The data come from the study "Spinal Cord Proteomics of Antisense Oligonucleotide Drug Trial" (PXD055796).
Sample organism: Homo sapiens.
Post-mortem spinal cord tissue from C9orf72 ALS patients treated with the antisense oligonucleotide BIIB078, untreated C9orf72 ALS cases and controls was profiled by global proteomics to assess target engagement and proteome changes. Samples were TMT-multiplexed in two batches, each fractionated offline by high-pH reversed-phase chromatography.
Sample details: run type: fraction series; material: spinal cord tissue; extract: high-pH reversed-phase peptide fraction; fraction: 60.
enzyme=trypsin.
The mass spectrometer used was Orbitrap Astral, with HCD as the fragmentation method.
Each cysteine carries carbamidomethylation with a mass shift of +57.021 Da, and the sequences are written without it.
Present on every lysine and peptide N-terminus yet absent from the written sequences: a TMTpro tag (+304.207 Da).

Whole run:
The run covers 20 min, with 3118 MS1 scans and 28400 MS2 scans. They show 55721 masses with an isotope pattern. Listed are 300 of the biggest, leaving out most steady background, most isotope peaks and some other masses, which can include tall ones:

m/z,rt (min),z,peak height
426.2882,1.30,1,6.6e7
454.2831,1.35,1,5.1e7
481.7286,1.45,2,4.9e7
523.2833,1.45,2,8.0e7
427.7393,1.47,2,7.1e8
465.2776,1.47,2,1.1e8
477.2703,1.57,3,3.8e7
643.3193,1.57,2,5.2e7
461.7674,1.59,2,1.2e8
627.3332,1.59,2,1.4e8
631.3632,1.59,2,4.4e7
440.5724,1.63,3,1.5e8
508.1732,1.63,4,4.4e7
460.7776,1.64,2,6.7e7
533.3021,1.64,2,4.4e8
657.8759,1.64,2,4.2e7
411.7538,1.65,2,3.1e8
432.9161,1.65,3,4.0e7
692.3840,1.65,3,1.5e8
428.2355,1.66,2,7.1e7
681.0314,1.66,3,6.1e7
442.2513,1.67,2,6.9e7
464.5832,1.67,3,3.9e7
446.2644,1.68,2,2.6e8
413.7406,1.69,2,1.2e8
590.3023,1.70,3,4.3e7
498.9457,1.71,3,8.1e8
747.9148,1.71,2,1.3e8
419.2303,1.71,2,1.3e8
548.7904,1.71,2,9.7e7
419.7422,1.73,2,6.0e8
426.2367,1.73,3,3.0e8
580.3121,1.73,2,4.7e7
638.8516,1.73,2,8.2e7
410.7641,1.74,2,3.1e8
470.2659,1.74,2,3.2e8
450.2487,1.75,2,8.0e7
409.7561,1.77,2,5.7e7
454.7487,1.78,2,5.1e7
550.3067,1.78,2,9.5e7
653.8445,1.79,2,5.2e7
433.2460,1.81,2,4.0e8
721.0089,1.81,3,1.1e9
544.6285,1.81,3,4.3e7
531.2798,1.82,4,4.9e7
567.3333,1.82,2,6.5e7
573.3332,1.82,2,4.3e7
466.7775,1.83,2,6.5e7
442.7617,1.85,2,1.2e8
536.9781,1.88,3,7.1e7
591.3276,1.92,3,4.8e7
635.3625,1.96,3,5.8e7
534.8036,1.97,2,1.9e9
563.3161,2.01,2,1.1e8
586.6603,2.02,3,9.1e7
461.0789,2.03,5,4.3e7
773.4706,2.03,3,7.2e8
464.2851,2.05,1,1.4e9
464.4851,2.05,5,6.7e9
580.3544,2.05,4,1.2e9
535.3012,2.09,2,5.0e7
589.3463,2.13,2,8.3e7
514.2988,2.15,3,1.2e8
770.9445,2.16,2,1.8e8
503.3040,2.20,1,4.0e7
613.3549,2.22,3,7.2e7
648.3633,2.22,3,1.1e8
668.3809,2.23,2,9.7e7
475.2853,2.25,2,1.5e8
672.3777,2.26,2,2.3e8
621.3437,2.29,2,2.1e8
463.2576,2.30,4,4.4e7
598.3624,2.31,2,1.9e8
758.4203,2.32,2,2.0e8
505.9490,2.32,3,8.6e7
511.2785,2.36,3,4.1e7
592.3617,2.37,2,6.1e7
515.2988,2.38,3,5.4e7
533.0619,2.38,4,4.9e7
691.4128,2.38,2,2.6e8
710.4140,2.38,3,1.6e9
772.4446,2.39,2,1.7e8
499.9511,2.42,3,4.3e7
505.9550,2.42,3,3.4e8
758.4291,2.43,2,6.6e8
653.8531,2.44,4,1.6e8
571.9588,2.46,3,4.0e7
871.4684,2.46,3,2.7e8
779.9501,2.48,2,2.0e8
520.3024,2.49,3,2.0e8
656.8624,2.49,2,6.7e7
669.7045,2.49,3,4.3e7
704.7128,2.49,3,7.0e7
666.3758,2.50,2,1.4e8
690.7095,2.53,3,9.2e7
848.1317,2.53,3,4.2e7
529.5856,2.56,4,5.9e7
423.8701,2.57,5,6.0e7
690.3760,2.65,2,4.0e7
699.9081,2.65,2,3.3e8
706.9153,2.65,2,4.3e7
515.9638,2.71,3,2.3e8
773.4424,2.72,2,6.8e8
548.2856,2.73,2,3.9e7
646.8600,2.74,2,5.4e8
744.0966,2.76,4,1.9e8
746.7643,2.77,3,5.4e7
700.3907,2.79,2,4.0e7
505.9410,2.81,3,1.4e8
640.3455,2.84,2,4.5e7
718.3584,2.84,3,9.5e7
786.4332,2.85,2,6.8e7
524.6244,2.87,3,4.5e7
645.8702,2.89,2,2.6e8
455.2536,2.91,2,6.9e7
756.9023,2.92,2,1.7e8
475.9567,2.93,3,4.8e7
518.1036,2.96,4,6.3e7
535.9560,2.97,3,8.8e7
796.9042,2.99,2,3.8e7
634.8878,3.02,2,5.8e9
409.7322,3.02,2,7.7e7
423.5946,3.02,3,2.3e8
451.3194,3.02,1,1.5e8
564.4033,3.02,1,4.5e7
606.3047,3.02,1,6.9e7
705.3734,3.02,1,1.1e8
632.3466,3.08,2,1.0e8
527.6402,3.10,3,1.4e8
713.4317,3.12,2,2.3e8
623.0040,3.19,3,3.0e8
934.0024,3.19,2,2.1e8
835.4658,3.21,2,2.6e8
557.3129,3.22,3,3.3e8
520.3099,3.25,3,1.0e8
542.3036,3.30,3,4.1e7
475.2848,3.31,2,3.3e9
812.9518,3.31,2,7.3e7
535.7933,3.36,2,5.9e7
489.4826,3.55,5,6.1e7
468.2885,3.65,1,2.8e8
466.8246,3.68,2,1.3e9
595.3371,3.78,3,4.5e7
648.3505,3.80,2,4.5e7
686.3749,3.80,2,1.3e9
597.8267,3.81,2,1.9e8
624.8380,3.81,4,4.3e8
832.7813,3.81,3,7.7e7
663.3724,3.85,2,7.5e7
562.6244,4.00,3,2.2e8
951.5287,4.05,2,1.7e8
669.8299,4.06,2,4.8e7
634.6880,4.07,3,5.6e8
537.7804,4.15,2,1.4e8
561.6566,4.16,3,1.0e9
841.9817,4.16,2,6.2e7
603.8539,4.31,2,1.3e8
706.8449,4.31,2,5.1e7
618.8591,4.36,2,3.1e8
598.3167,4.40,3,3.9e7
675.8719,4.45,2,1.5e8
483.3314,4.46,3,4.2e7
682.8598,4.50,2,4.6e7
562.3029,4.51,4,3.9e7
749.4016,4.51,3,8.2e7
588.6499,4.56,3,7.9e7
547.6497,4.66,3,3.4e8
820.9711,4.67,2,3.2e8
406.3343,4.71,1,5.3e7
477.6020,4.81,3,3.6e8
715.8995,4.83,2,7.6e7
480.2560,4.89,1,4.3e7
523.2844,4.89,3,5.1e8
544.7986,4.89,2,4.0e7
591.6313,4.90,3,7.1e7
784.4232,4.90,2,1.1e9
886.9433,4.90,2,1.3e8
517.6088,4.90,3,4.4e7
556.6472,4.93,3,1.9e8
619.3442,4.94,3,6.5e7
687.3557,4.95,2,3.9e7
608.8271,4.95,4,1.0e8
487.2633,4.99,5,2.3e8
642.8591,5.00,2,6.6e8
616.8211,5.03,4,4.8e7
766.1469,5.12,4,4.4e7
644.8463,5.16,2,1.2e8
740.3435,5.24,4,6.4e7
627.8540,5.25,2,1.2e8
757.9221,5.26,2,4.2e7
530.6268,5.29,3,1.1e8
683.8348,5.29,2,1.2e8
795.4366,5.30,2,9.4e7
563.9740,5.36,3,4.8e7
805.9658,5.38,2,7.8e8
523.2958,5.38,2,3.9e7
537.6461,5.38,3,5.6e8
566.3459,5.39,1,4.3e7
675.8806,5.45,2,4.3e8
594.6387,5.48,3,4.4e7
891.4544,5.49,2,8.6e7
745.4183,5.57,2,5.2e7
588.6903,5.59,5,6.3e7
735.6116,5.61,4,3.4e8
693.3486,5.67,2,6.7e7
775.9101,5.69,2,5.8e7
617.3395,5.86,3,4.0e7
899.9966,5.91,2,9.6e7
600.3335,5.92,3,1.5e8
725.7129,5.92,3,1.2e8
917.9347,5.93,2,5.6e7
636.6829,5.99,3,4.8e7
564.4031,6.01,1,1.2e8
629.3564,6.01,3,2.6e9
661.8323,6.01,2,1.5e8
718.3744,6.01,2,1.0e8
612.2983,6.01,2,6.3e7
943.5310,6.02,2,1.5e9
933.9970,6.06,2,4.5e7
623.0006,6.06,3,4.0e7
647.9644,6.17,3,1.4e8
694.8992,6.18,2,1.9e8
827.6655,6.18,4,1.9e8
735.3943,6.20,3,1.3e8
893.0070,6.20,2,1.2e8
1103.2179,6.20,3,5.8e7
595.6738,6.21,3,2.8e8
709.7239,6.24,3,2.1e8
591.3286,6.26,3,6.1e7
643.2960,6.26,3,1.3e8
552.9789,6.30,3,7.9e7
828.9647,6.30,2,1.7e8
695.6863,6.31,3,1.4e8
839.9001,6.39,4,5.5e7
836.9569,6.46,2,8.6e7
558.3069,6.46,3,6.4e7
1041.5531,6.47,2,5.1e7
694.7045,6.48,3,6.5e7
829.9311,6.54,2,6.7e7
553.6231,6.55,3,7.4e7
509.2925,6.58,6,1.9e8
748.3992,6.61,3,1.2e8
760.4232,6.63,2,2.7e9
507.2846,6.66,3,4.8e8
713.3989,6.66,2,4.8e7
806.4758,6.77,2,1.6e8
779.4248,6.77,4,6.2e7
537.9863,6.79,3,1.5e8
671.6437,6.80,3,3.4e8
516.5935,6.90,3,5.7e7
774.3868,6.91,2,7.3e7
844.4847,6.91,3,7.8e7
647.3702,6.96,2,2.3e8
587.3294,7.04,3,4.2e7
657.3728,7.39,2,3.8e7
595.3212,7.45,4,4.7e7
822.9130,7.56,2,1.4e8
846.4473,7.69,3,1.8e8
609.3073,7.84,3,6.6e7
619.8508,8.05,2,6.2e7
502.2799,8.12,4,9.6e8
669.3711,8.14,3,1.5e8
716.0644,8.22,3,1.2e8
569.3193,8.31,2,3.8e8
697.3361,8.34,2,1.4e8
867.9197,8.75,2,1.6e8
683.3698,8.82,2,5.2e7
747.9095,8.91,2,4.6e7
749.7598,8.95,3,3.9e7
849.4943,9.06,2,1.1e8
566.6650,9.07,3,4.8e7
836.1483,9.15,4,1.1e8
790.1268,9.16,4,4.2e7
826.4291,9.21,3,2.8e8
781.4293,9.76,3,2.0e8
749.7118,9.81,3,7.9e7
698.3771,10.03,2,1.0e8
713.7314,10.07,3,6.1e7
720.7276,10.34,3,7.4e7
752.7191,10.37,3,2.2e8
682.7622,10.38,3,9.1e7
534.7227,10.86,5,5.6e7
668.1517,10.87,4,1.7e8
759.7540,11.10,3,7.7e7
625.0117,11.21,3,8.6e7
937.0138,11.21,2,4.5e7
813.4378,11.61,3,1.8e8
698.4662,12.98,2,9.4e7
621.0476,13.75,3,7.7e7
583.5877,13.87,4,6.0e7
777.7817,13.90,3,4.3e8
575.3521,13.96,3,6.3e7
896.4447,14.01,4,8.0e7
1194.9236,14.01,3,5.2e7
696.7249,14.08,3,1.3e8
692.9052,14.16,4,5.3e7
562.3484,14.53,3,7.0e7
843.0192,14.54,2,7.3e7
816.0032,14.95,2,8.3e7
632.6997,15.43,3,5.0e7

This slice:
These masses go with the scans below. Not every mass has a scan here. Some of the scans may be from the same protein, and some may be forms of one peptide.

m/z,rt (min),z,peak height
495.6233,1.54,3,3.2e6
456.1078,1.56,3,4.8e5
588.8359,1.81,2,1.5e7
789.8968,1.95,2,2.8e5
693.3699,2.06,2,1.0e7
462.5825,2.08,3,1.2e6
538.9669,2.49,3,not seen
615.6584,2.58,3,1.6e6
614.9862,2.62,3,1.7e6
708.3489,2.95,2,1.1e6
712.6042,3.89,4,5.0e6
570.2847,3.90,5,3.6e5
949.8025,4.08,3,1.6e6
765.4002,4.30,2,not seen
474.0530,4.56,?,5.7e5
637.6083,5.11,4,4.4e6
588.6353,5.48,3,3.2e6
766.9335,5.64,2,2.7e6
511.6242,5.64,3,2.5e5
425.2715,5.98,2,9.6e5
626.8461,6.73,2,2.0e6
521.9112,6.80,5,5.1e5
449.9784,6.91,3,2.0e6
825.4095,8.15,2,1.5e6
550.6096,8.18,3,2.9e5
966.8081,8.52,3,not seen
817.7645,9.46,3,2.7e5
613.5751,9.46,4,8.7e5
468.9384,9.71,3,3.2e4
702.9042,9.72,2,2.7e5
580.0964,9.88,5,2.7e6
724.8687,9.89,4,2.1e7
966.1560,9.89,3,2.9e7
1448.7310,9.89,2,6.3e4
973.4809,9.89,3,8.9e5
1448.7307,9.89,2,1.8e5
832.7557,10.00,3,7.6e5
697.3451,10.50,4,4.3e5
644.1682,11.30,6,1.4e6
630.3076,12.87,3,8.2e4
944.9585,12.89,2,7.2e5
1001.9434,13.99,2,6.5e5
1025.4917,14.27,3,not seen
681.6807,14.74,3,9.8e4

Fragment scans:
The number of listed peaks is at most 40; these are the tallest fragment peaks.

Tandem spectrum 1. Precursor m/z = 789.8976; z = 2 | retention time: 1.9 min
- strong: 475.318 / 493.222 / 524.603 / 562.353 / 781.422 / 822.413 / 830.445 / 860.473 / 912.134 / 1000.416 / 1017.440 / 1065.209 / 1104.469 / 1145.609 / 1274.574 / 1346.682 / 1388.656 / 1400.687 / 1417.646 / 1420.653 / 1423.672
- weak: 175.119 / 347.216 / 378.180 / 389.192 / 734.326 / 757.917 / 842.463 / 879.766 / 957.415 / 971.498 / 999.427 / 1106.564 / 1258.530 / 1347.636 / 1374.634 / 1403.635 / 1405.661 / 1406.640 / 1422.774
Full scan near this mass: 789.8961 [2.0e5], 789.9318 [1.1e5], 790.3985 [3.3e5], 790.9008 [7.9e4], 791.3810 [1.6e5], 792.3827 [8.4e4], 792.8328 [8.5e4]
Assigned peaks:
- 175.119: y1
- 475.318: b2
- 493.222: y4
- 562.353: b3
- 842.463: b6-H2O
- 860.473: b6
- 999.427: y9-H2O
- 1000.416: y9-NH3
- 1017.440: y9
- 1104.469: y10
Proposed sequence: GLSPSNPEGCTR
Probability correct: 80%
Protein: Laminin subunit alpha-5 (LAMA5, O15230), if the peptide is right

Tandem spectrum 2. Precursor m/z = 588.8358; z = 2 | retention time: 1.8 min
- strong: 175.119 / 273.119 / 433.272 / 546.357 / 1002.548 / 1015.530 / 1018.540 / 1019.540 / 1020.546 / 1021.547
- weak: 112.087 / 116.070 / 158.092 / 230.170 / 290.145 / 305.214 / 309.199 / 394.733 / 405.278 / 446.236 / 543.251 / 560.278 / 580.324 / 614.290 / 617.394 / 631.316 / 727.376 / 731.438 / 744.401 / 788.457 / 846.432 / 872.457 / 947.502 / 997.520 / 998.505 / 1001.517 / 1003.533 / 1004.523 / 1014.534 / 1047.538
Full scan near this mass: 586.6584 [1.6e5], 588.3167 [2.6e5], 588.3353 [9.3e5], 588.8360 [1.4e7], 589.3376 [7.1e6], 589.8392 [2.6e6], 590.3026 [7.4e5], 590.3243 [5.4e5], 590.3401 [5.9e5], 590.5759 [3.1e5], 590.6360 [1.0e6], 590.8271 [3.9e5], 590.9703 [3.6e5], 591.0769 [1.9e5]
Assigned peaks:
- 112.087: R-NH3 immonium
- 158.092: y1-NH3
- 175.119: y1
- 273.119: y2-NH3
- 290.145: y2
- 305.214: cleaved tag
- 405.278: a1
- 433.272: b1
- 446.236: y4
- 543.251: y5-NH3
- 546.357: b2
- 560.278: y5
- 580.324: precursor-NH3²⁺
- 614.290: y6-NH3
- 617.394: b3
- 631.316: y6
- 727.376: y7-NH3
- 731.438: b4
- 744.401: y7
- 788.457: b5
- 1002.548: b7
Proposed sequence: QLANGVDR
Probability correct: 99%
Protein: Complement C3 (C3, P01024)

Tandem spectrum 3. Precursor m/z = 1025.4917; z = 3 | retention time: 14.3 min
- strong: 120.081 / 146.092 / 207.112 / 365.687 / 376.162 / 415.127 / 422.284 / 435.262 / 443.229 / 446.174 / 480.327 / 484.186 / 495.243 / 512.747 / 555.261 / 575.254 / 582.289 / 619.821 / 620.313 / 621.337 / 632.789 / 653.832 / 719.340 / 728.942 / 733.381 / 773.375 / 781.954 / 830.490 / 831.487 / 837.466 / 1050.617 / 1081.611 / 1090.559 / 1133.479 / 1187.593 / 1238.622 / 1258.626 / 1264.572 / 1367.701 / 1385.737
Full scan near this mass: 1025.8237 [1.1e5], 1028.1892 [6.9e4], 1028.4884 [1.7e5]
Assigned peaks:
- 120.081: F immonium
- 632.789: y10²⁺
- 1238.622: b8
- 1264.572: y10
Proposed sequence: NAEEFELTNIDMVQCDVCLLSNR
Probability correct: 60%
Protein: rRNA N(6)-adenosine-methyltransferase METTL5 (METTL5, Q9NRN9), if the peptide is right

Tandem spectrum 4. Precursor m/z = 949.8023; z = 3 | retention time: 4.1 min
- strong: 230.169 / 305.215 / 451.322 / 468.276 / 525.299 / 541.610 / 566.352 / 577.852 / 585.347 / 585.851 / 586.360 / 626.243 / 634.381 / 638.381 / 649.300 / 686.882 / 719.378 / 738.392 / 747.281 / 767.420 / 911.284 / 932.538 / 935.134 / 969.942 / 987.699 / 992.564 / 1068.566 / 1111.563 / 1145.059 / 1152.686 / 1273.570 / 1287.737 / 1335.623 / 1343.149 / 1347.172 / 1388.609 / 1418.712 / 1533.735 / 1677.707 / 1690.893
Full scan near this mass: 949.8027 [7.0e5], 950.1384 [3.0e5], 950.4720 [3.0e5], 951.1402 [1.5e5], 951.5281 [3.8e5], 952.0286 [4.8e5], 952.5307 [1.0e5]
Assigned peaks:
- 305.215: cleaved tag
- 451.322: y1
- 468.276: b1
- 525.299: b2
- 566.352: y2
- 585.851: y5²⁺
- 638.381: b3
- 686.882: y7²⁺
- 767.420: b4
- 1152.686: y5-H2O
- 1388.609: b9
- 1677.707: b12
Proposed sequence: YGLEECTCASSDGKDDK
Probability correct: 98%
Protein: Disintegrin and metalloproteinase domain-containing protein 10 (ADAM10, O14672)

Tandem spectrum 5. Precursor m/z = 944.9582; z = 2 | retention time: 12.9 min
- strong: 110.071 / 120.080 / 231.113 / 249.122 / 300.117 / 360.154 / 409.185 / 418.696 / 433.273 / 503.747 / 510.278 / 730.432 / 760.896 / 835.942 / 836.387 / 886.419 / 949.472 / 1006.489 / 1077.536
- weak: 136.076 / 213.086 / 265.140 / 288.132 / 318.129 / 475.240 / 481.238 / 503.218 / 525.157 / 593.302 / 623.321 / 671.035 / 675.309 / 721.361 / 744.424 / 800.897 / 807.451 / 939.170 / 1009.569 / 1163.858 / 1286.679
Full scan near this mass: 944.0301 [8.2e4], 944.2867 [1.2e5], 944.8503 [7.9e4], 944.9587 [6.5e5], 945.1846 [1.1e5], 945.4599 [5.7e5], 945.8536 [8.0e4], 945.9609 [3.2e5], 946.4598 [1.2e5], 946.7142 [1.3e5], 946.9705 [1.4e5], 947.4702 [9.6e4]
Assigned peaks:
- 120.080: F immonium
- 231.113: internal FT-H2O
- 249.122: internal FT
- 300.117: internal TES-H2O
- 318.129: internal TES
- 433.273: b1
- 593.302: b2
- 721.361: b3
- 836.387: b4
- 949.472: b5
- 1006.489: b6
- 1077.536: b7
Proposed sequence: QCQDLGAFTESMVV
Probability correct: 99%
Protein: Complement C3 (C3, P01024)

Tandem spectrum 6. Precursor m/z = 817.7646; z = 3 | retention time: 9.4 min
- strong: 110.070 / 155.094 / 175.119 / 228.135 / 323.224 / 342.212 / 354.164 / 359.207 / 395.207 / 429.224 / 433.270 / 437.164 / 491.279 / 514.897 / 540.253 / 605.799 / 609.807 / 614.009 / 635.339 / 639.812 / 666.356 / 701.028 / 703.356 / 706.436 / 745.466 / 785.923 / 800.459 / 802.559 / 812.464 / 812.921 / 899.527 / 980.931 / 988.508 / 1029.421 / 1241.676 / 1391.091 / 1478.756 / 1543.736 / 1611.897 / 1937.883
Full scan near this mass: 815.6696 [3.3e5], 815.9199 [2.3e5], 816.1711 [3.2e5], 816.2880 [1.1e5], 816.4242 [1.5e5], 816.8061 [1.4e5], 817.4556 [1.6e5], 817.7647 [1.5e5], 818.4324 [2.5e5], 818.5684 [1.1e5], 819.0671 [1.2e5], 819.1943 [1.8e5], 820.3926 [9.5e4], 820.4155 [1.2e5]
Assigned peaks:
- 110.070: H immonium
- 175.119: y1
- 228.135: y4-NH3²⁺
- 359.207: y3
- 491.279: b2
- 540.253: b7-H2O²⁺
- 605.799: b8²⁺
- 703.356: b4
- 800.459: y7
- 899.527: y8
- 1241.676: y11
Proposed sequence: DAPDHQELNLDVSLQLPSR
Probability correct: 90%
Protein: Complement C3 (C3, P01024)

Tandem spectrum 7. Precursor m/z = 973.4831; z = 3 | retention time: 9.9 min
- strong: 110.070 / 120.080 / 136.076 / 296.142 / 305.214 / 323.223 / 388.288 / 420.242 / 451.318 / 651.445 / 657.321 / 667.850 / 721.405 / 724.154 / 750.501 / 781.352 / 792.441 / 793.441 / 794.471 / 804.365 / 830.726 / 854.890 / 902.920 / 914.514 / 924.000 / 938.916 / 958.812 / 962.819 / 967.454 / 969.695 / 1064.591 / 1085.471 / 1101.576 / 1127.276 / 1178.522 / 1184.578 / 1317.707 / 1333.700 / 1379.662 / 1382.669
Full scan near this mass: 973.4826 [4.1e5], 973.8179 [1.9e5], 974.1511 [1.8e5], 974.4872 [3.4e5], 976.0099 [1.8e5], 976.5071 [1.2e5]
Assigned peaks:
- 136.076: Y immonium
- 305.214: cleaved tag
- 420.242: b1
- 451.318: y1
- 651.445: y3
- 750.501: y4
- 781.352: b5
- 967.454: b7
- 1333.700: y9
Proposed sequence: DGSCGVSYVVQEPGDYEVSIK + a sodium ion in place of a proton (+21.982 Da) (site open)
Probability correct: 40%
Protein: Filamin-C (FLNC, Q14315), if the peptide is right

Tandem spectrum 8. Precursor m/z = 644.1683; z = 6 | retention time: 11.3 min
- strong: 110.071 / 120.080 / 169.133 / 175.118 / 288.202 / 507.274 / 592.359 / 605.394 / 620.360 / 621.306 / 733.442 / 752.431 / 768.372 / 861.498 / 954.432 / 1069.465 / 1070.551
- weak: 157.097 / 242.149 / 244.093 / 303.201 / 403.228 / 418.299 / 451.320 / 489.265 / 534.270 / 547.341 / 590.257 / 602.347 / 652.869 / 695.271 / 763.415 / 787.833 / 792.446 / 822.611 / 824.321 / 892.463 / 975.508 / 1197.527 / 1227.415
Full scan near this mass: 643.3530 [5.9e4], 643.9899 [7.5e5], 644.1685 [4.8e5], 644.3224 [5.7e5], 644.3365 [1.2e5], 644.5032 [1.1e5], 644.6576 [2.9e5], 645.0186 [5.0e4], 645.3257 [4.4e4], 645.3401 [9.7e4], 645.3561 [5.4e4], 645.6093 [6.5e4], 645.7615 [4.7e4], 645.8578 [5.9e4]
Assigned peaks:
- 110.071: H immonium
- 120.080: F immonium
- 303.201: y3²⁺
- 418.299: b1
- 451.320: y1
- 547.341: b2
- 605.394: y3
- 752.431: y11²⁺
- 763.415: b4
- 792.446: y12-NH3²⁺
- 892.463: b5
Proposed sequence: LESEETMVLEAHDAQGDVPVTVTVHDFPGK selected as M+1
Probability correct: 60%
Protein: Complement C3 (C3, P01024), if the peptide is right

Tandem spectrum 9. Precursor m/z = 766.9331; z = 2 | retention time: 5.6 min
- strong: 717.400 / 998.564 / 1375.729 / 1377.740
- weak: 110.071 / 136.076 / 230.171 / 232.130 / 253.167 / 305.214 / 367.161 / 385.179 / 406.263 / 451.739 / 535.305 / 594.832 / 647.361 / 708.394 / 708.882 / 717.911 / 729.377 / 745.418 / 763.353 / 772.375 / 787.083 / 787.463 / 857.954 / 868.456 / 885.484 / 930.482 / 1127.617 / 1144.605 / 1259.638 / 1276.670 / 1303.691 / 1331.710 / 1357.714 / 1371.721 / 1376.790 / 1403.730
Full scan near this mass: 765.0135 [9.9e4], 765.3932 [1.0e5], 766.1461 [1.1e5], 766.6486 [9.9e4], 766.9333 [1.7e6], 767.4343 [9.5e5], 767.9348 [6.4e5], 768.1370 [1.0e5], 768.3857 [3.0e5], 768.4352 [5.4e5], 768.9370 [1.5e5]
Assigned peaks:
- 232.130: y2
- 305.214: cleaved tag
- 406.263: b1
- 535.305: b2
- 594.832: b8²⁺
- 708.394: b10²⁺
- 729.377: y7
- 787.463: b4-NH3
- 868.456: y8-NH3
- 885.484: y8
- 998.564: y9
- 1127.617: y10
Proposed sequence: TELRPGETLNV
Probability correct: 99%
Protein: Complement C3 (C3, P01024)

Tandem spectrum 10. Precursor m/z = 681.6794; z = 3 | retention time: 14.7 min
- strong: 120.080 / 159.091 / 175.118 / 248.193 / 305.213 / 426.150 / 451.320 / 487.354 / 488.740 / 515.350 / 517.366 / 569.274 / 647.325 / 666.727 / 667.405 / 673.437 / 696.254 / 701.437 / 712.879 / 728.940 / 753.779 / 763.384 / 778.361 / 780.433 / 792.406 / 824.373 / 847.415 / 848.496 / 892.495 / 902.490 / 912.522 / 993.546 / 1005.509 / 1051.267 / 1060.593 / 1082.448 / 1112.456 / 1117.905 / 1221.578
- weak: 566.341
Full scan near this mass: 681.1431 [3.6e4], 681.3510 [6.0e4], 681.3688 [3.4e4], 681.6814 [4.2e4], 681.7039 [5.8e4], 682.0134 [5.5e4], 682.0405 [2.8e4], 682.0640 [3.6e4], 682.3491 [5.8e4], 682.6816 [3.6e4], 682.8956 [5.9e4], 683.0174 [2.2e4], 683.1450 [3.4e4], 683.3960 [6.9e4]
Assigned peaks:
- 120.080: F immonium
- 159.091: W immonium
- 175.118: y1
- 305.213: cleaved tag
- 487.354: a2
- 515.350: b2
- 647.325: y5
- 673.437: a3
- 778.361: y6
- 848.496: b4
- 1082.448: y9
Proposed sequence: PLWFICSGMGTQWR
Probability correct: 95%
Protein: Fatty acid synthase (FASN, P49327)

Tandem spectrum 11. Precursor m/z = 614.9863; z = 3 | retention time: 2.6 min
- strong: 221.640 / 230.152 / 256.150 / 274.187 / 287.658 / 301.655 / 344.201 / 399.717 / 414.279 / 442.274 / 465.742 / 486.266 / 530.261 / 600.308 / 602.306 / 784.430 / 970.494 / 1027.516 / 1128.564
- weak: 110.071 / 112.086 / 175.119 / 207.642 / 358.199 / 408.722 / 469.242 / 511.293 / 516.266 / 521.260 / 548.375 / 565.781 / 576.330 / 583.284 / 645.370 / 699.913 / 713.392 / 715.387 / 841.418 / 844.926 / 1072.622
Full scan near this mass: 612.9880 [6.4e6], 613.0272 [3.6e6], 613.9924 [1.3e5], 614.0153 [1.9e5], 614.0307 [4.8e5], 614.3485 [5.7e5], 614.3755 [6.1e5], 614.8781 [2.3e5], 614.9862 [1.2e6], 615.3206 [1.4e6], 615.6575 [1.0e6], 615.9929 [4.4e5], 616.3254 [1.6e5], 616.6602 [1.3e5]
Assigned peaks:
- 110.071: H immonium
- 112.086: R-NH3 immonium
- 175.119: y1
- 221.640: b1²⁺
- 274.187: y2
- 301.655: b2²⁺
- 358.199: b3²⁺
- 399.717: b4-H2O²⁺
- 408.722: b4²⁺
- 414.279: a1
- 442.274: b1
- 465.742: b6²⁺
- 469.242: y4-NH3
- 486.266: y4
- 521.260: b7-H2O²⁺
- 530.261: b7²⁺
- 565.781: b8²⁺
- 583.284: y5-NH3
- 600.308: y5
- 602.306: b2
- 713.392: y6
- 715.387: b3
- 784.430: y7
- 970.494: y9
- 1027.516: y10
- 1128.564: y11
Proposed sequence: HCLTGGEALNPDVR
Probability correct: 99%
Protein: Acyl-coenzyme A synthetase ACSM5, mitochondrial (ACSM5, Q6NUN0)

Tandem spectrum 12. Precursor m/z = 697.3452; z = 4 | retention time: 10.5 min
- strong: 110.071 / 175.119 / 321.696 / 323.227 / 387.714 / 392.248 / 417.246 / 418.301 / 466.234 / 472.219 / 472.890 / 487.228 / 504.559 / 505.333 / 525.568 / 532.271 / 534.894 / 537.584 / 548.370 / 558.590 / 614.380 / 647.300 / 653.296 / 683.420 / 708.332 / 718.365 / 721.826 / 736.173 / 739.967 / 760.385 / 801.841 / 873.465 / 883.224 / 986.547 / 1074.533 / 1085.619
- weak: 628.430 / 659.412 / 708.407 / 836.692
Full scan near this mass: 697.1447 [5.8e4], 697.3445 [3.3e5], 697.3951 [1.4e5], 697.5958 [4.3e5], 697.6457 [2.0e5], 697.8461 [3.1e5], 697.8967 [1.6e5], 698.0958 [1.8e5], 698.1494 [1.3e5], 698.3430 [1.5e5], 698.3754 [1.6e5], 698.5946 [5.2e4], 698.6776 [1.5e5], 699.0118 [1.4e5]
Assigned peaks:
- 110.071: H immonium
- 175.119: y1
- 321.696: b3²⁺
- 392.248: b1
- 417.246: y3
- 466.234: b5²⁺
- 505.333: b2
- 532.271: y4
- 534.894: b10³⁺
- 647.300: y5
- 653.296: b8²⁺
- 721.826: b9²⁺
- 760.385: y6
- 801.841: b10²⁺
- 873.465: y7
- 986.547: y8
- 1085.619: y9
Proposed sequence: SIHCEVCDHCVVLLLDDLER
Probability correct: 99%
Protein: Laminin subunit alpha-5 (LAMA5, O15230)

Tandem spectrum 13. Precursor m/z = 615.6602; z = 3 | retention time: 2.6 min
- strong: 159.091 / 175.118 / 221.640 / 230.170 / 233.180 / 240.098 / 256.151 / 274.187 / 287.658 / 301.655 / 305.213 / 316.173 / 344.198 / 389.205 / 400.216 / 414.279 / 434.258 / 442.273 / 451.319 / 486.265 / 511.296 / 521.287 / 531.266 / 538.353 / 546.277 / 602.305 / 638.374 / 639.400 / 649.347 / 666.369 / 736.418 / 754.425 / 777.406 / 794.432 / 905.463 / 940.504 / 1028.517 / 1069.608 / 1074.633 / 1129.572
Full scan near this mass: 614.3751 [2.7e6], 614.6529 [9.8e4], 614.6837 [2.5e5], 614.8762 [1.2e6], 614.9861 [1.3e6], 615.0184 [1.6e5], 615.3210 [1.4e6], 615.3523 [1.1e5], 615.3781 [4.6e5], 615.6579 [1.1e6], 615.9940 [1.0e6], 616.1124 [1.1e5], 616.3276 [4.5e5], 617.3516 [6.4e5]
Assigned peaks: no ion series assigned
Proposed sequence: unknown

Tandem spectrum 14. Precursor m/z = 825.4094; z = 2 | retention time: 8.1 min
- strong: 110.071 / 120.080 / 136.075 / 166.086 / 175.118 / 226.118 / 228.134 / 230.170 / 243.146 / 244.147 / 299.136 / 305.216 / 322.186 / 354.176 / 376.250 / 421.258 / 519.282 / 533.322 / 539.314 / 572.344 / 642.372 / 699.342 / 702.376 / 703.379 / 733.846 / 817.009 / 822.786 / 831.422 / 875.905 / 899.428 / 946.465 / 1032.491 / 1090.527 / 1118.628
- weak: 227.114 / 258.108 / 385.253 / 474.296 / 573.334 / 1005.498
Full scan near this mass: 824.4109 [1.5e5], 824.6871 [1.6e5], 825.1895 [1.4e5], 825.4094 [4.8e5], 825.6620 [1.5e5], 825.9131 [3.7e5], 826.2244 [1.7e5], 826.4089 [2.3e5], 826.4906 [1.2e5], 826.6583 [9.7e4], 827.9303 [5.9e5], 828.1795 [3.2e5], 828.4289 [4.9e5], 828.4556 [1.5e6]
Assigned peaks:
- 120.080: F immonium
- 136.075: Y immonium
- 166.086: y1
- 299.136: internal NSP
- 305.216: cleaved tag
- 354.176: internal PQQ
- 376.250: b1
- 539.314: b2
- 702.376: b3
- 831.422: b4
- 1032.491: b6
Proposed sequence: AYYENSPQQVF
Probability correct: 99%
Protein: Complement C3 (C3, P01024)

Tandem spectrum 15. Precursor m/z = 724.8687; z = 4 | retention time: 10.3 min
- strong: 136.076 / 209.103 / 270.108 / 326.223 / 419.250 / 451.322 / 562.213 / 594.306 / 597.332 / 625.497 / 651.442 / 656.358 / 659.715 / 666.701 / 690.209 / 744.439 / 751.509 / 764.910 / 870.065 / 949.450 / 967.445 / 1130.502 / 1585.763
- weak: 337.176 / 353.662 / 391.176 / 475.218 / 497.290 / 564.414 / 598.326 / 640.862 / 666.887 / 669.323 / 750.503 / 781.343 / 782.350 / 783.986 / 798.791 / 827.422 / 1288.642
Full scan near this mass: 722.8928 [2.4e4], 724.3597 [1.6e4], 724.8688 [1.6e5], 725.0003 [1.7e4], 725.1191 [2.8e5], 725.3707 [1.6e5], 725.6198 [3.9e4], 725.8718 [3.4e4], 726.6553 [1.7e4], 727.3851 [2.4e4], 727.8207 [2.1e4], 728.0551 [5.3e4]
Assigned peaks:
- 136.076: Y immonium
- 270.108: internal PGD
- 326.223: y3²⁺
- 451.322: y1
- 562.213: internal PGDYE
- 564.414: y2
- 651.442: y3
- 656.358: y9²⁺
- 750.503: y4
- 781.343: b5
- 949.450: b7-H2O
- 967.445: b7
- 1130.502: b8
- 1585.763: b12
Proposed sequence: DGSCGVSYVVQEPGDYEVSIK
Probability correct: 90%
Protein: Filamin-C (FLNC, Q14315)

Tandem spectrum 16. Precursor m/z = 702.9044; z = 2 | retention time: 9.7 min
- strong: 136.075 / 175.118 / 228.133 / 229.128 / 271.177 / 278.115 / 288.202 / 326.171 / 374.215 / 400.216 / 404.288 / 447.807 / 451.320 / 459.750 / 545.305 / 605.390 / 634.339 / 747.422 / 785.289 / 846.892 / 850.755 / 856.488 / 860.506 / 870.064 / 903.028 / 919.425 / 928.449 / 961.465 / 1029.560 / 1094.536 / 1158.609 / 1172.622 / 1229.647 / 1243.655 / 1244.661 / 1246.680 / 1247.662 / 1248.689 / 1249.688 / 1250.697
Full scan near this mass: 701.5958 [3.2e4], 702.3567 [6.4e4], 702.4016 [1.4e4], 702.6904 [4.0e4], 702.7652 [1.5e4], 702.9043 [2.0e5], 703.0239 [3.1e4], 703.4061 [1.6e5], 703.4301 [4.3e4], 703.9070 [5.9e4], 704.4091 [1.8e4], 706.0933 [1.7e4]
Assigned peaks:
- 175.118: y1
- 271.177: y2-NH3
- 288.202: y2
- 400.216: y3-NH3
- 545.305: y4
- 634.339: b3
- 747.422: b4
- 860.506: b5
- 1029.560: y8
Proposed sequence: AEELLQELR
Probability correct: 99%
Protein: Liprin-beta-2 (PPFIBP2, Q8ND30)

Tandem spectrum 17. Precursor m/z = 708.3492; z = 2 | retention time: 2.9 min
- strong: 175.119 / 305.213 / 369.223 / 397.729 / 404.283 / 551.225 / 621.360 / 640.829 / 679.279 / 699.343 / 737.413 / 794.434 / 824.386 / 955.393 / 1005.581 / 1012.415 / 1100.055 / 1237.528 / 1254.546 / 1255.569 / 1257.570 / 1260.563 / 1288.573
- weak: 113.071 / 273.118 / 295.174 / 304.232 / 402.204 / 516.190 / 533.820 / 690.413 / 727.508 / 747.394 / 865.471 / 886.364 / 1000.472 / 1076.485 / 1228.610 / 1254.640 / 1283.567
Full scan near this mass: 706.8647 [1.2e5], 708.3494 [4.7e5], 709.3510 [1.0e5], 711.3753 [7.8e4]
Assigned peaks:
- 175.119: y1
- 273.118: y2-NH3
- 305.213: cleaved tag
- 404.283: b1
- 551.225: y4
- 679.279: y6
- 699.343: precursor-H2O²⁺
- 737.413: b4
- 794.434: b5
- 865.471: b6
- 955.393: y8
- 1012.415: y9
Proposed sequence: VGFEGATCDR
Probability correct: 99%
Protein: Laminin subunit alpha-5 (LAMA5, O15230)

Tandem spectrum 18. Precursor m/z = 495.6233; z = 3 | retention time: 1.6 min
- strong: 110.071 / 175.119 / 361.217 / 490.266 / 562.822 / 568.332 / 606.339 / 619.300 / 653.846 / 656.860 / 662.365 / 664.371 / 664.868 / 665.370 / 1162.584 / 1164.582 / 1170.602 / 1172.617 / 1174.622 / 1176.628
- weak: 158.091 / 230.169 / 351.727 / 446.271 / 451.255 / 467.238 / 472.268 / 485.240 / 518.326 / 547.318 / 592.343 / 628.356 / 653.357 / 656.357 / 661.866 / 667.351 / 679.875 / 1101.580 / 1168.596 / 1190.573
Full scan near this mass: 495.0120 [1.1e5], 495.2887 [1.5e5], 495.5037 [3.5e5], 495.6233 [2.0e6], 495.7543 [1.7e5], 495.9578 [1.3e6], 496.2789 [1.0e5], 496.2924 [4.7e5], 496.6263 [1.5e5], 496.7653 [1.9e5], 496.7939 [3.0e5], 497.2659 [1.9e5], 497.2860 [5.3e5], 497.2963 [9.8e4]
Assigned peaks:
- 158.091: y1-NH3
- 175.119: y1
- 361.217: y3
- 562.822: b4²⁺
- 606.339: b5²⁺
- 619.300: y5
Proposed sequence: KEEESVR
Probability correct: 99%
Protein: Synaptopodin-2 (SYNPO2, Q9UMS6) (or a close relative)

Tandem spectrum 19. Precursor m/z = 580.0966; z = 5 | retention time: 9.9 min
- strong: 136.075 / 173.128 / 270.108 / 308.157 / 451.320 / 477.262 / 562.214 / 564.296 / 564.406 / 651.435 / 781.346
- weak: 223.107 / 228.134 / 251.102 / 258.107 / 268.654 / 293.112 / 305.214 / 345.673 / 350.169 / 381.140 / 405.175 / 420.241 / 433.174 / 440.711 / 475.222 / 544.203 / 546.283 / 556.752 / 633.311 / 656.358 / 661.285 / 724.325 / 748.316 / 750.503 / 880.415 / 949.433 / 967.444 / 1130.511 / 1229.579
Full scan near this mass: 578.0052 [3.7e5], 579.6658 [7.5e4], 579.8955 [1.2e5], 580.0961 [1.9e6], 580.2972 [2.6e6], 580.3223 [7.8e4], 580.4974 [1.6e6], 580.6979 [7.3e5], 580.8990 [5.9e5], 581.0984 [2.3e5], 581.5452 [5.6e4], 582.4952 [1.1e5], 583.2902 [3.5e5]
The same neutral mass as scan 15, at another charge and at about the same time. Shared peaks include that scan's b5, b7, b8, y1, y2, y3, y4 and y9²⁺.
Assigned peaks:
- 136.075: Y immonium
- 223.107: internal SY-CO
- 228.134: internal VQ
- 251.102: internal SY
- 258.107: internal QE
- 270.108: internal PGD
- 293.112: internal YE
- 305.214: cleaved tag
- 350.169: internal VSY
- 420.241: b1
- 433.174: internal PGDY
- 451.320: y1
- 477.262: b2
- 546.283: b3-H2O
- 562.214: internal PGDYE
- 564.296: b3
- 564.406: y2
- 651.435: y3
- 656.358: y9²⁺
- 661.285: internal PGDYEV
- 724.325: b4
- 750.503: y4
- 781.346: b5
- 880.415: b6
- 949.433: b7-H2O
- 967.444: b7
- 1130.511: b8
- 1229.579: b9
Proposed sequence: DGSCGVSYVVQEPGDYEVSIK
Probability correct: 99%
Protein: Filamin-C (FLNC, Q14315)

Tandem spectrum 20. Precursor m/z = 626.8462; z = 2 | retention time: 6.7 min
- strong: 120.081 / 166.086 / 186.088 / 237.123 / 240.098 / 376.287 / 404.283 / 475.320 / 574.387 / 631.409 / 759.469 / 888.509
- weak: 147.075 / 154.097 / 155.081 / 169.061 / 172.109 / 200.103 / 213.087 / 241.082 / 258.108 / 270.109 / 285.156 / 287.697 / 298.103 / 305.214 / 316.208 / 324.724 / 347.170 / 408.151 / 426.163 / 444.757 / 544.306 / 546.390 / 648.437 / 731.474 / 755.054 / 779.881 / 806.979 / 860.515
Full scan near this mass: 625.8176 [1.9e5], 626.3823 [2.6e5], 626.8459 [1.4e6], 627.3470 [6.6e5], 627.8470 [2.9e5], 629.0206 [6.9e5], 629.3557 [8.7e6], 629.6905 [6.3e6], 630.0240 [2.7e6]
Assigned peaks:
- 120.081: F immonium
- 166.086: y1
- 172.109: internal QA-CO
- 186.088: internal GQ
- 200.103: internal QA
- 237.123: y2
- 240.098: internal QE-H2O
- 258.108: internal QE
- 285.156: internal VGQ
- 305.214: cleaved tag
- 347.170: y3-H2O
- 376.287: a1
- 404.283: b1
- 475.320: b2
- 546.390: a3
- 574.387: b3
- 631.409: b4
- 731.474: a5
- 759.469: b5
- 860.515: a6
- 888.509: b6
Proposed sequence: VAVGQEQAF
Probability correct: 99%
Protein: Filamin-C (FLNC, Q14315)

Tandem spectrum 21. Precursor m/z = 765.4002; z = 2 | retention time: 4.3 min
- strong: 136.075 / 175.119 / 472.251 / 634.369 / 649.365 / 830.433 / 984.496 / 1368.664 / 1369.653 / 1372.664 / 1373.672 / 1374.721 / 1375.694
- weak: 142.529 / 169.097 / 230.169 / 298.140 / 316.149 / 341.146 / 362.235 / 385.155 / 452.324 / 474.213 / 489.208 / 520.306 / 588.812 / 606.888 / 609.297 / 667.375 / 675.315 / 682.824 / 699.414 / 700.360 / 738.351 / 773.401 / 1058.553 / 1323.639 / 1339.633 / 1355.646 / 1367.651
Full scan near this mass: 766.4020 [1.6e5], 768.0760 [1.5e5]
Assigned peaks:
- 136.075: Y immonium
- 175.119: y1
- 298.140: internal EPA
- 362.235: b1
- 472.251: y4
- 520.306: b3
- 649.365: b4-H2O
- 667.375: b4
- 700.360: y6
- 830.433: b5
- 1058.553: b7
Proposed sequence: GGTFYVEPAER
Probability correct: 99%
Protein: Disintegrin and metalloproteinase domain-containing protein 10 (ADAM10, O14672)

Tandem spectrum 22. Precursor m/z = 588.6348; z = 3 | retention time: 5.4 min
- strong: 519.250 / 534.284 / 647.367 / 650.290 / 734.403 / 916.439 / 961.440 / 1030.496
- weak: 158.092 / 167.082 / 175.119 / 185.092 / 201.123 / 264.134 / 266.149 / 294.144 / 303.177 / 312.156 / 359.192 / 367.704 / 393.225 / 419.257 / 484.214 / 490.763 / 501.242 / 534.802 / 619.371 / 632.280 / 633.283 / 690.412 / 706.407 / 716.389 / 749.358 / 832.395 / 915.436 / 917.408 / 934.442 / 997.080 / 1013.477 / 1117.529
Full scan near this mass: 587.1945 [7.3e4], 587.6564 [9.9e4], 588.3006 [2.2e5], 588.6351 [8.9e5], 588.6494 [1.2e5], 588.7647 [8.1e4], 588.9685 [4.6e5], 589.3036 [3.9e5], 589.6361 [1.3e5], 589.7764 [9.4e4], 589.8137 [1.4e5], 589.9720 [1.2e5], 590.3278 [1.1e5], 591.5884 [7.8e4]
Assigned peaks:
- 158.092: y1-NH3
- 167.082: internal SP-H2O
- 175.119: y1
- 185.092: internal SP
- 201.123: internal LS
- 303.177: y3
- 419.257: b1
- 501.242: y5-H2O
- 519.250: y5
- 534.284: b2
- 619.371: a3
- 632.280: y6-H2O
- 647.367: b3
- 650.290: y6
- 706.407: a4
- 716.389: b4-H2O
- 734.403: b4
- 749.358: y7
- 832.395: y8
- 915.436: y9-H2O
- 1013.477: y10-NH3
- 1030.496: y10
- 1117.529: y11
Proposed sequence: NDLSPTT(-h2o)VMSEGAR
Probability correct: 80%
Competing matches: NDLSPT(-h2o)TVMSEGAR, probability 10%
Too few site-determining ions to place the modification firmly.
Protein: Flavin reductase (NADPH) (BLVRB, P30043)

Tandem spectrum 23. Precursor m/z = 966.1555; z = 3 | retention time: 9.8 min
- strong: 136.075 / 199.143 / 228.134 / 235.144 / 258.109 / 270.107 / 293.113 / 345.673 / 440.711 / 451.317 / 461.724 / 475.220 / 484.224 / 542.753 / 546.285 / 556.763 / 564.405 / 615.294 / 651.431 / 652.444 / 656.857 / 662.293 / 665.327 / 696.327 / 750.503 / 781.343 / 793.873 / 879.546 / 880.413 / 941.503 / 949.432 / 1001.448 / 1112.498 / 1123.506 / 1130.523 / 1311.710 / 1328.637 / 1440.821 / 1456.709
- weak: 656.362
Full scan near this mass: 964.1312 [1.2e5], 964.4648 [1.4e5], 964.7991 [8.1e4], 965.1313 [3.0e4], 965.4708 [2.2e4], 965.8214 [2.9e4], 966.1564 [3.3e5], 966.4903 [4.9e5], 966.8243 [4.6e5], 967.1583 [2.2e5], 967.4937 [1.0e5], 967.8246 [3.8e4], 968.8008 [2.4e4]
The same neutral mass as scan 15, at another charge. Recurring here: that scan's b5, b8, y1, y2, y3, y4 and y9²⁺.
Assigned peaks:
- 136.075: Y immonium
- 199.143: internal VV
- 228.134: internal VQ
- 258.109: internal QE
- 270.107: internal PGD
- 293.113: internal YE
- 451.317: y1
- 546.285: b3-H2O
- 564.405: y2
- 651.431: y3
- 656.362: y9²⁺
- 750.503: y4
- 781.343: b5
- 879.546: y5
- 880.413: b6
- 949.432: b7-H2O
- 1112.498: b8-H2O
- 1130.523: b8
- 1311.710: y9
- 1328.637: b10
- 1456.709: b11
Proposed sequence: DGSCGVSYVVQEPGDYEVSIK
Probability correct: 99%
Protein: Filamin-C (FLNC, Q14315)

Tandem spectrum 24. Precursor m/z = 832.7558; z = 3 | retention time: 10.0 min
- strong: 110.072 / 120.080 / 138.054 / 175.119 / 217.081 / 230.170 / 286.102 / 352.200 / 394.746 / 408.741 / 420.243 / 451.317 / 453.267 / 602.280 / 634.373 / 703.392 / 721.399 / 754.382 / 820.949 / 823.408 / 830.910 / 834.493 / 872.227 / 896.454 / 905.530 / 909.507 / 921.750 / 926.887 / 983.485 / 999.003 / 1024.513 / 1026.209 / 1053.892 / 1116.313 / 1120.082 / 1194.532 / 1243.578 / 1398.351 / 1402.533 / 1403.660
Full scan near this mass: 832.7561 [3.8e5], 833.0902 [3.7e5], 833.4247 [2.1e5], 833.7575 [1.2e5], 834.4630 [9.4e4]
Assigned peaks:
- 110.072: H immonium
- 120.080: F immonium
- 175.119: y1
- 420.243: b1
- 634.373: b3
- 703.392: b4-H2O
- 721.399: b4
- 754.382: y6
- 834.493: b5
- 896.454: y8
- 905.530: b6
- 983.485: y9
- 1403.660: y13
Proposed sequence: DTLSIASTDSFASAAELAEHR
Probability correct: 99%
Protein: Mitoguardin 1 (MIGA1, Q8NAN2)

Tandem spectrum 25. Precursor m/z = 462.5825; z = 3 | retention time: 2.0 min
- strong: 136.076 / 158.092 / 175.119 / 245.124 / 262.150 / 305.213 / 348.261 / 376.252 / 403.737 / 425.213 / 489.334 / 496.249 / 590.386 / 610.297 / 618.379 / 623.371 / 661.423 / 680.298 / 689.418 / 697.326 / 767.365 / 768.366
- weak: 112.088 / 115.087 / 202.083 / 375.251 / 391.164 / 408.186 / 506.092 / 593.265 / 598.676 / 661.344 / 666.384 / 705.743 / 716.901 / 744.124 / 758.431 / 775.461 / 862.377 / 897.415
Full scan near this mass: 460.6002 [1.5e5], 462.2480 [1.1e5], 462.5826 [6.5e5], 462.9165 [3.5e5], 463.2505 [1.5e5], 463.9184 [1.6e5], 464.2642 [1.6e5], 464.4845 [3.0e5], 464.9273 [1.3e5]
Assigned peaks:
- 112.088: R-NH3 immonium
- 136.076: Y immonium
- 158.092: y1-NH3
- 175.119: y1
- 202.083: internal SN
- 245.124: y2-NH3
- 262.150: y2
- 305.213: cleaved tag
- 348.261: a1
- 376.252: b1
- 408.186: y3-NH3
- 425.213: y3
- 489.334: b2
- 496.249: y4
- 590.386: a3
- 593.265: y5-NH3
- 610.297: y5
- 618.379: b3
- 661.423: a4
- 680.298: y6-NH3
- 689.418: b4
- 697.326: y6
- 758.431: b5-H2O
- 768.366: y7
- 897.415: y8
Proposed sequence: AIEASNAYSR
Probability correct: 99%
Protein: Laminin subunit alpha-5 (LAMA5, O15230)

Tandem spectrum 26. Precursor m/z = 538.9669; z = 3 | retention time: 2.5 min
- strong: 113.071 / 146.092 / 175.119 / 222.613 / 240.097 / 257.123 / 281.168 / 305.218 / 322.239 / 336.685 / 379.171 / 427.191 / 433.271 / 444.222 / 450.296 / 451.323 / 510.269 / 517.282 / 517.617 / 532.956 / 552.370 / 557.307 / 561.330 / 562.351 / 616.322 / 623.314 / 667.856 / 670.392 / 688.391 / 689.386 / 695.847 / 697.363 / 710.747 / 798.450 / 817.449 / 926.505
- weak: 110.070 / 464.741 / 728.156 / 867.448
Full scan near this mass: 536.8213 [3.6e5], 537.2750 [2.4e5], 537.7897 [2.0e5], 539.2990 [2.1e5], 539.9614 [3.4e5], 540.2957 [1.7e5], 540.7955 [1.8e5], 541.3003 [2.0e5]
Assigned peaks:
- 175.119: y1
- 222.613: y4²⁺
- 257.123: internal QQ
- 427.191: y4-NH3
- 433.271: b1
- 444.222: y4
- 532.956: precursor-H2O³⁺
- 557.307: y5
- 561.330: b2
- 670.392: y6
- 689.386: b3
- 798.450: y7
- 817.449: b4
- 926.505: y8
Proposed sequence: QQQQQLLPGDR
Probability correct: 99%
Protein: Misshapen-like kinase 1 (MINK1, Q8N4C8)

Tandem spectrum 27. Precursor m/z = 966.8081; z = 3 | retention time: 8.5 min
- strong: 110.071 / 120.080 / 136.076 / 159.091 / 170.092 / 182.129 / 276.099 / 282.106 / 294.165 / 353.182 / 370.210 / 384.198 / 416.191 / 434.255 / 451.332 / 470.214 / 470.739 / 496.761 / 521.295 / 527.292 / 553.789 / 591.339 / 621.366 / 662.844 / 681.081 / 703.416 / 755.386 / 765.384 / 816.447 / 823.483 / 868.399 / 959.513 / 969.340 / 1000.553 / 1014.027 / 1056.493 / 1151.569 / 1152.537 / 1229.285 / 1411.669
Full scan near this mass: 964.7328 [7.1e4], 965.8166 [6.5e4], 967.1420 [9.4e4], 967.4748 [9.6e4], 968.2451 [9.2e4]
Assigned peaks:
- 136.076: Y immonium
- 496.761: y6-H2O²⁺
- 591.339: b4
- 662.844: y9²⁺
- 765.384: y4-H2O
- 1411.669: b12
Proposed sequence: TGGAYGEDLGADYNLSQVCDGK
Probability correct: 60%
Protein: Fatty acid synthase (FASN, P49327), if the peptide is right

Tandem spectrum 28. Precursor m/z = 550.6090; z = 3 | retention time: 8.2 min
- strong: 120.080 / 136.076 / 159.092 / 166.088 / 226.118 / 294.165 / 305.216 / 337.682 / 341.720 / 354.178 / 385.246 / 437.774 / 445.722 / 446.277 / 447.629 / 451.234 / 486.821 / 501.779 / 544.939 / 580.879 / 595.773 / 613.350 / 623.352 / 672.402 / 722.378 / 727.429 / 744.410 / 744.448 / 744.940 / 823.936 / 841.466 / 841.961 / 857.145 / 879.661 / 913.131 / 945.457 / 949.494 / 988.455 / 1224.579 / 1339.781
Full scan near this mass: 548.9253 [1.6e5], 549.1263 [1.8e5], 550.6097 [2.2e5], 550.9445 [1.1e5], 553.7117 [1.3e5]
Assigned peaks:
- 120.080: F immonium
- 136.076: Y immonium
- 166.088: y1
- 305.216: cleaved tag
- 544.939: precursor-NH3³⁺
- 945.457: b5
Proposed sequence: AYYENSPQQVF
Probability correct: 35%
Protein: Complement C3 (C3, P01024), if the peptide is right

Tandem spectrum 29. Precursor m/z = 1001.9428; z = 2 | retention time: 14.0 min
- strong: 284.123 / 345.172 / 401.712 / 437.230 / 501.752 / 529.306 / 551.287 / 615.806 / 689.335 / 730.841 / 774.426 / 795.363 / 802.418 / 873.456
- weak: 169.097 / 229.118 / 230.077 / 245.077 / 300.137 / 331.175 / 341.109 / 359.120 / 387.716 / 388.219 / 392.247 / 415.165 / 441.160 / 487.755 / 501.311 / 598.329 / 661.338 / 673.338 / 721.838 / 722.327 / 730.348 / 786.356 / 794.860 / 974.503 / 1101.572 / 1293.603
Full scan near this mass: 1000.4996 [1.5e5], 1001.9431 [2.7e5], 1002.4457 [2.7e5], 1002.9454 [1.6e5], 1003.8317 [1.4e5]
Assigned peaks: no ion series assigned
Proposed sequence: none found

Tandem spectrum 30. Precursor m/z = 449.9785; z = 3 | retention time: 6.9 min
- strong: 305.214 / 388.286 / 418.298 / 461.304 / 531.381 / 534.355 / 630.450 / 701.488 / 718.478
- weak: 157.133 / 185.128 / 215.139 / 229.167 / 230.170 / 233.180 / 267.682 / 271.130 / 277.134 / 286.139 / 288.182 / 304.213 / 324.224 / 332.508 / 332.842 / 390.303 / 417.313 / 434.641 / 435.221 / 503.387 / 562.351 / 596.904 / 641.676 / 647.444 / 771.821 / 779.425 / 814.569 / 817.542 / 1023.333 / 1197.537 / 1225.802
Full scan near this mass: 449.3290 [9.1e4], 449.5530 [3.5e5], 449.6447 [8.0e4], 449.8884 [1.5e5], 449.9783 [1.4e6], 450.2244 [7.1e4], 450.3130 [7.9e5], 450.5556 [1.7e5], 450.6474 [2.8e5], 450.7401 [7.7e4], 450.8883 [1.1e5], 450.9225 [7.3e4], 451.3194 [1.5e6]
Assigned peaks:
- 267.682: y2²⁺
- 305.214: cleaved tag
- 324.224: y3²⁺
- 390.303: a1
- 418.298: b1
- 503.387: a2
- 531.381: b2
- 534.355: y2
- 647.444: y3
- 701.488: b4
- 814.569: b5
- 817.542: y5
Proposed sequence: LLGIIT(-h2o)K
Probability correct: 90%
Protein: H(+)/Cl(-) exchange transporter 3 (CLCN3, P51790) (or a close relative)

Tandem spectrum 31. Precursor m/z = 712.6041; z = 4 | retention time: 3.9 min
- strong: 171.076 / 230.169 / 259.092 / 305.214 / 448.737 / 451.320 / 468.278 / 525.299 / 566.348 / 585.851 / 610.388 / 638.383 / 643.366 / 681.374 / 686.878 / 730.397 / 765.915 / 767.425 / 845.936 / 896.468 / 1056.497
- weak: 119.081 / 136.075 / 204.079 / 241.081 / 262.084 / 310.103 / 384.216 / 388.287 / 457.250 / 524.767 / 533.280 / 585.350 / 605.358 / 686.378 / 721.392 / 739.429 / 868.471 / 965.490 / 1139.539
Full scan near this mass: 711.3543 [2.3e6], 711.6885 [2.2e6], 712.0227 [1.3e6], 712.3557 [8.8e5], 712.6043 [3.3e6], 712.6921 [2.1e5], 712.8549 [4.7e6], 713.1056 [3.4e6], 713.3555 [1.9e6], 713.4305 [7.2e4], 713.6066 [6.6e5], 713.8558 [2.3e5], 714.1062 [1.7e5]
The same neutral mass as scan 4, in a different charge state and at about the same time. Shared peaks include that scan's b1, b2, b3, b4, y1, y2, y5²⁺ and y7²⁺.
Assigned peaks:
- 136.075: Y immonium
- 241.081: internal EE-H2O
- 259.092: internal EE
- 262.084: internal CT
- 305.214: cleaved tag
- 451.320: y1
- 468.278: b1
- 525.299: b2
- 566.348: y2
- 585.851: y5²⁺
- 605.358: internal DGK
- 610.388: a3
- 638.383: b3
- 643.366: y6²⁺
- 681.374: y3
- 686.878: y7²⁺
- 721.392: y8-H2O²⁺
- 730.397: y8²⁺
- 739.429: a4
- 765.915: y9²⁺
- 767.425: b4
- 845.936: y10²⁺
- 868.471: a5
- 896.468: b5
- 1056.497: b6
- 1139.539: b7-H2O
Proposed sequence: YGLEECTCASSDGKDDK
Probability correct: 99%
Protein: Disintegrin and metalloproteinase domain-containing protein 10 (ADAM10, O14672)

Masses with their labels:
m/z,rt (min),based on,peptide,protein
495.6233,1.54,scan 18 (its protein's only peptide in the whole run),KEEESVR,SYNPO2 (or a close relative) (rests on one peptide)
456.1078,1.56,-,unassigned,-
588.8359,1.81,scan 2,QLANGVDR,C3
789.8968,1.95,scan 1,GLSPSNPEGCTR (uncertain),"LAMA5, if the peptide is right"
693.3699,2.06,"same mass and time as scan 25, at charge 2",AIEASNAYSR,LAMA5
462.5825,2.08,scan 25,AIEASNAYSR,LAMA5
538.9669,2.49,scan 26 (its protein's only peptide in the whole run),QQQQQLLPGDR,MINK1 (rests on one peptide)
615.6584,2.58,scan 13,unassigned,-
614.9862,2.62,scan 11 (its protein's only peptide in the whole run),HCLTGGEALNPDVR,ACSM5 (rests on one peptide)
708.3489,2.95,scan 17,VGFEGATCDR,LAMA5
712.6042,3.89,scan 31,YGLEECTCASSDGKDDK,ADAM10
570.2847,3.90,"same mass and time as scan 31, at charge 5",YGLEECTCASSDGKDDK,ADAM10
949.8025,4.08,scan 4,YGLEECTCASSDGKDDK,ADAM10
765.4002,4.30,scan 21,GGTFYVEPAER,ADAM10
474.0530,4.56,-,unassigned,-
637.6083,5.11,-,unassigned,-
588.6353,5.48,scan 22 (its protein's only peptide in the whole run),NDLSPTT(-h2o)VMSEGAR (site uncertain),BLVRB (rests on one peptide)
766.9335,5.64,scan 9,TELRPGETLNV,C3
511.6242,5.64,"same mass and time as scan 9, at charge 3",TELRPGETLNV,C3
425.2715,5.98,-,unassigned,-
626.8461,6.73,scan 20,VAVGQEQAF,FLNC
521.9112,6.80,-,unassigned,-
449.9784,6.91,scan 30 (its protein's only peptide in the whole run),LLGIIT(-h2o)K,CLCN3 (or a close relative) (rests on one peptide)
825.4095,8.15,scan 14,AYYENSPQQVF,C3
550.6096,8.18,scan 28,AYYENSPQQVF (only a guess),"C3, if the peptide is right"
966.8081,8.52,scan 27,TGGAYGEDLGADYNLSQVCDGK (uncertain),"FASN, if the peptide is right"
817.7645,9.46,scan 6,DAPDHQELNLDVSLQLPSR,C3
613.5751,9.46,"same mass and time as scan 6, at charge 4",DAPDHQELNLDVSLQLPSR,C3
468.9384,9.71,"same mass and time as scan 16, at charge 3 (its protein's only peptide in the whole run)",AEELLQELR,PPFIBP2 (rests on one peptide)
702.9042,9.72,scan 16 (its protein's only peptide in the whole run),AEELLQELR,PPFIBP2 (rests on one peptide)
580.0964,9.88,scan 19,DGSCGVSYVVQEPGDYEVSIK,FLNC
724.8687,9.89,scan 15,DGSCGVSYVVQEPGDYEVSIK,FLNC
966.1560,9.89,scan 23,DGSCGVSYVVQEPGDYEVSIK,FLNC
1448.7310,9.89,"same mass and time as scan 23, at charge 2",DGSCGVSYVVQEPGDYEVSIK,FLNC
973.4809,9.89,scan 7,"DGSCGVSYVVQEPGDYEVSIK plus a sodium ion in place of a proton (+21.982 Da), site not determined (only a guess)","FLNC, if the peptide is right"
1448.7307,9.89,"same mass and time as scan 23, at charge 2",DGSCGVSYVVQEPGDYEVSIK,FLNC
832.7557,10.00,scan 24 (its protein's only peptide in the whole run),DTLSIASTDSFASAAELAEHR,MIGA1 (rests on one peptide)
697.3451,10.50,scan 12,SIHCEVCDHCVVLLLDDLER,LAMA5
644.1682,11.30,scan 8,LESEETMVLEAHDAQGDVPVTVTVHDFPGK selected as M+1 (uncertain),"C3, if the peptide is right"
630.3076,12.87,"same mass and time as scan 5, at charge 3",QCQDLGAFTESMVV,C3
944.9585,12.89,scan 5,QCQDLGAFTESMVV,C3
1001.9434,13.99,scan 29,unassigned,-
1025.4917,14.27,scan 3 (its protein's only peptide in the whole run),NAEEFELTNIDMVQCDVCLLSNR (uncertain),"METTL5, if the peptide is right (rests on one peptide)"
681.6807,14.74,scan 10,PLWFICSGMGTQWR,FASN

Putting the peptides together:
- Scans 2, 5, 6, 9 and 14: 5 peptides of Complement C3 (C3, P01024). These scans cover residues 208-218, 463-473, 1285-1303, 1420-1427 and 1645-1658 of its 1663 residues. Scans 8 and 28 may belong here too.
- Scans 4, 21 and 31: 2 peptides of Disintegrin and metalloproteinase domain-containing protein 10 (ADAM10, O14672). These scans cover residues 132-142 and 575-591 of its 748 residues.
- Scans 12, 17 and 25: 3 peptides of Laminin subunit alpha-5 (LAMA5, O15230). These scans cover residues 564-573, 2161-2180 and 2518-2527 of its 3695 residues. Scan 1 may belong here too.
- Scans 15, 19, 20 and 23: 2 peptides of Filamin-C (FLNC, Q14315). These scans cover residues 978-986 and 2366-2386 of its 2725 residues. Scan 7 may belong here too.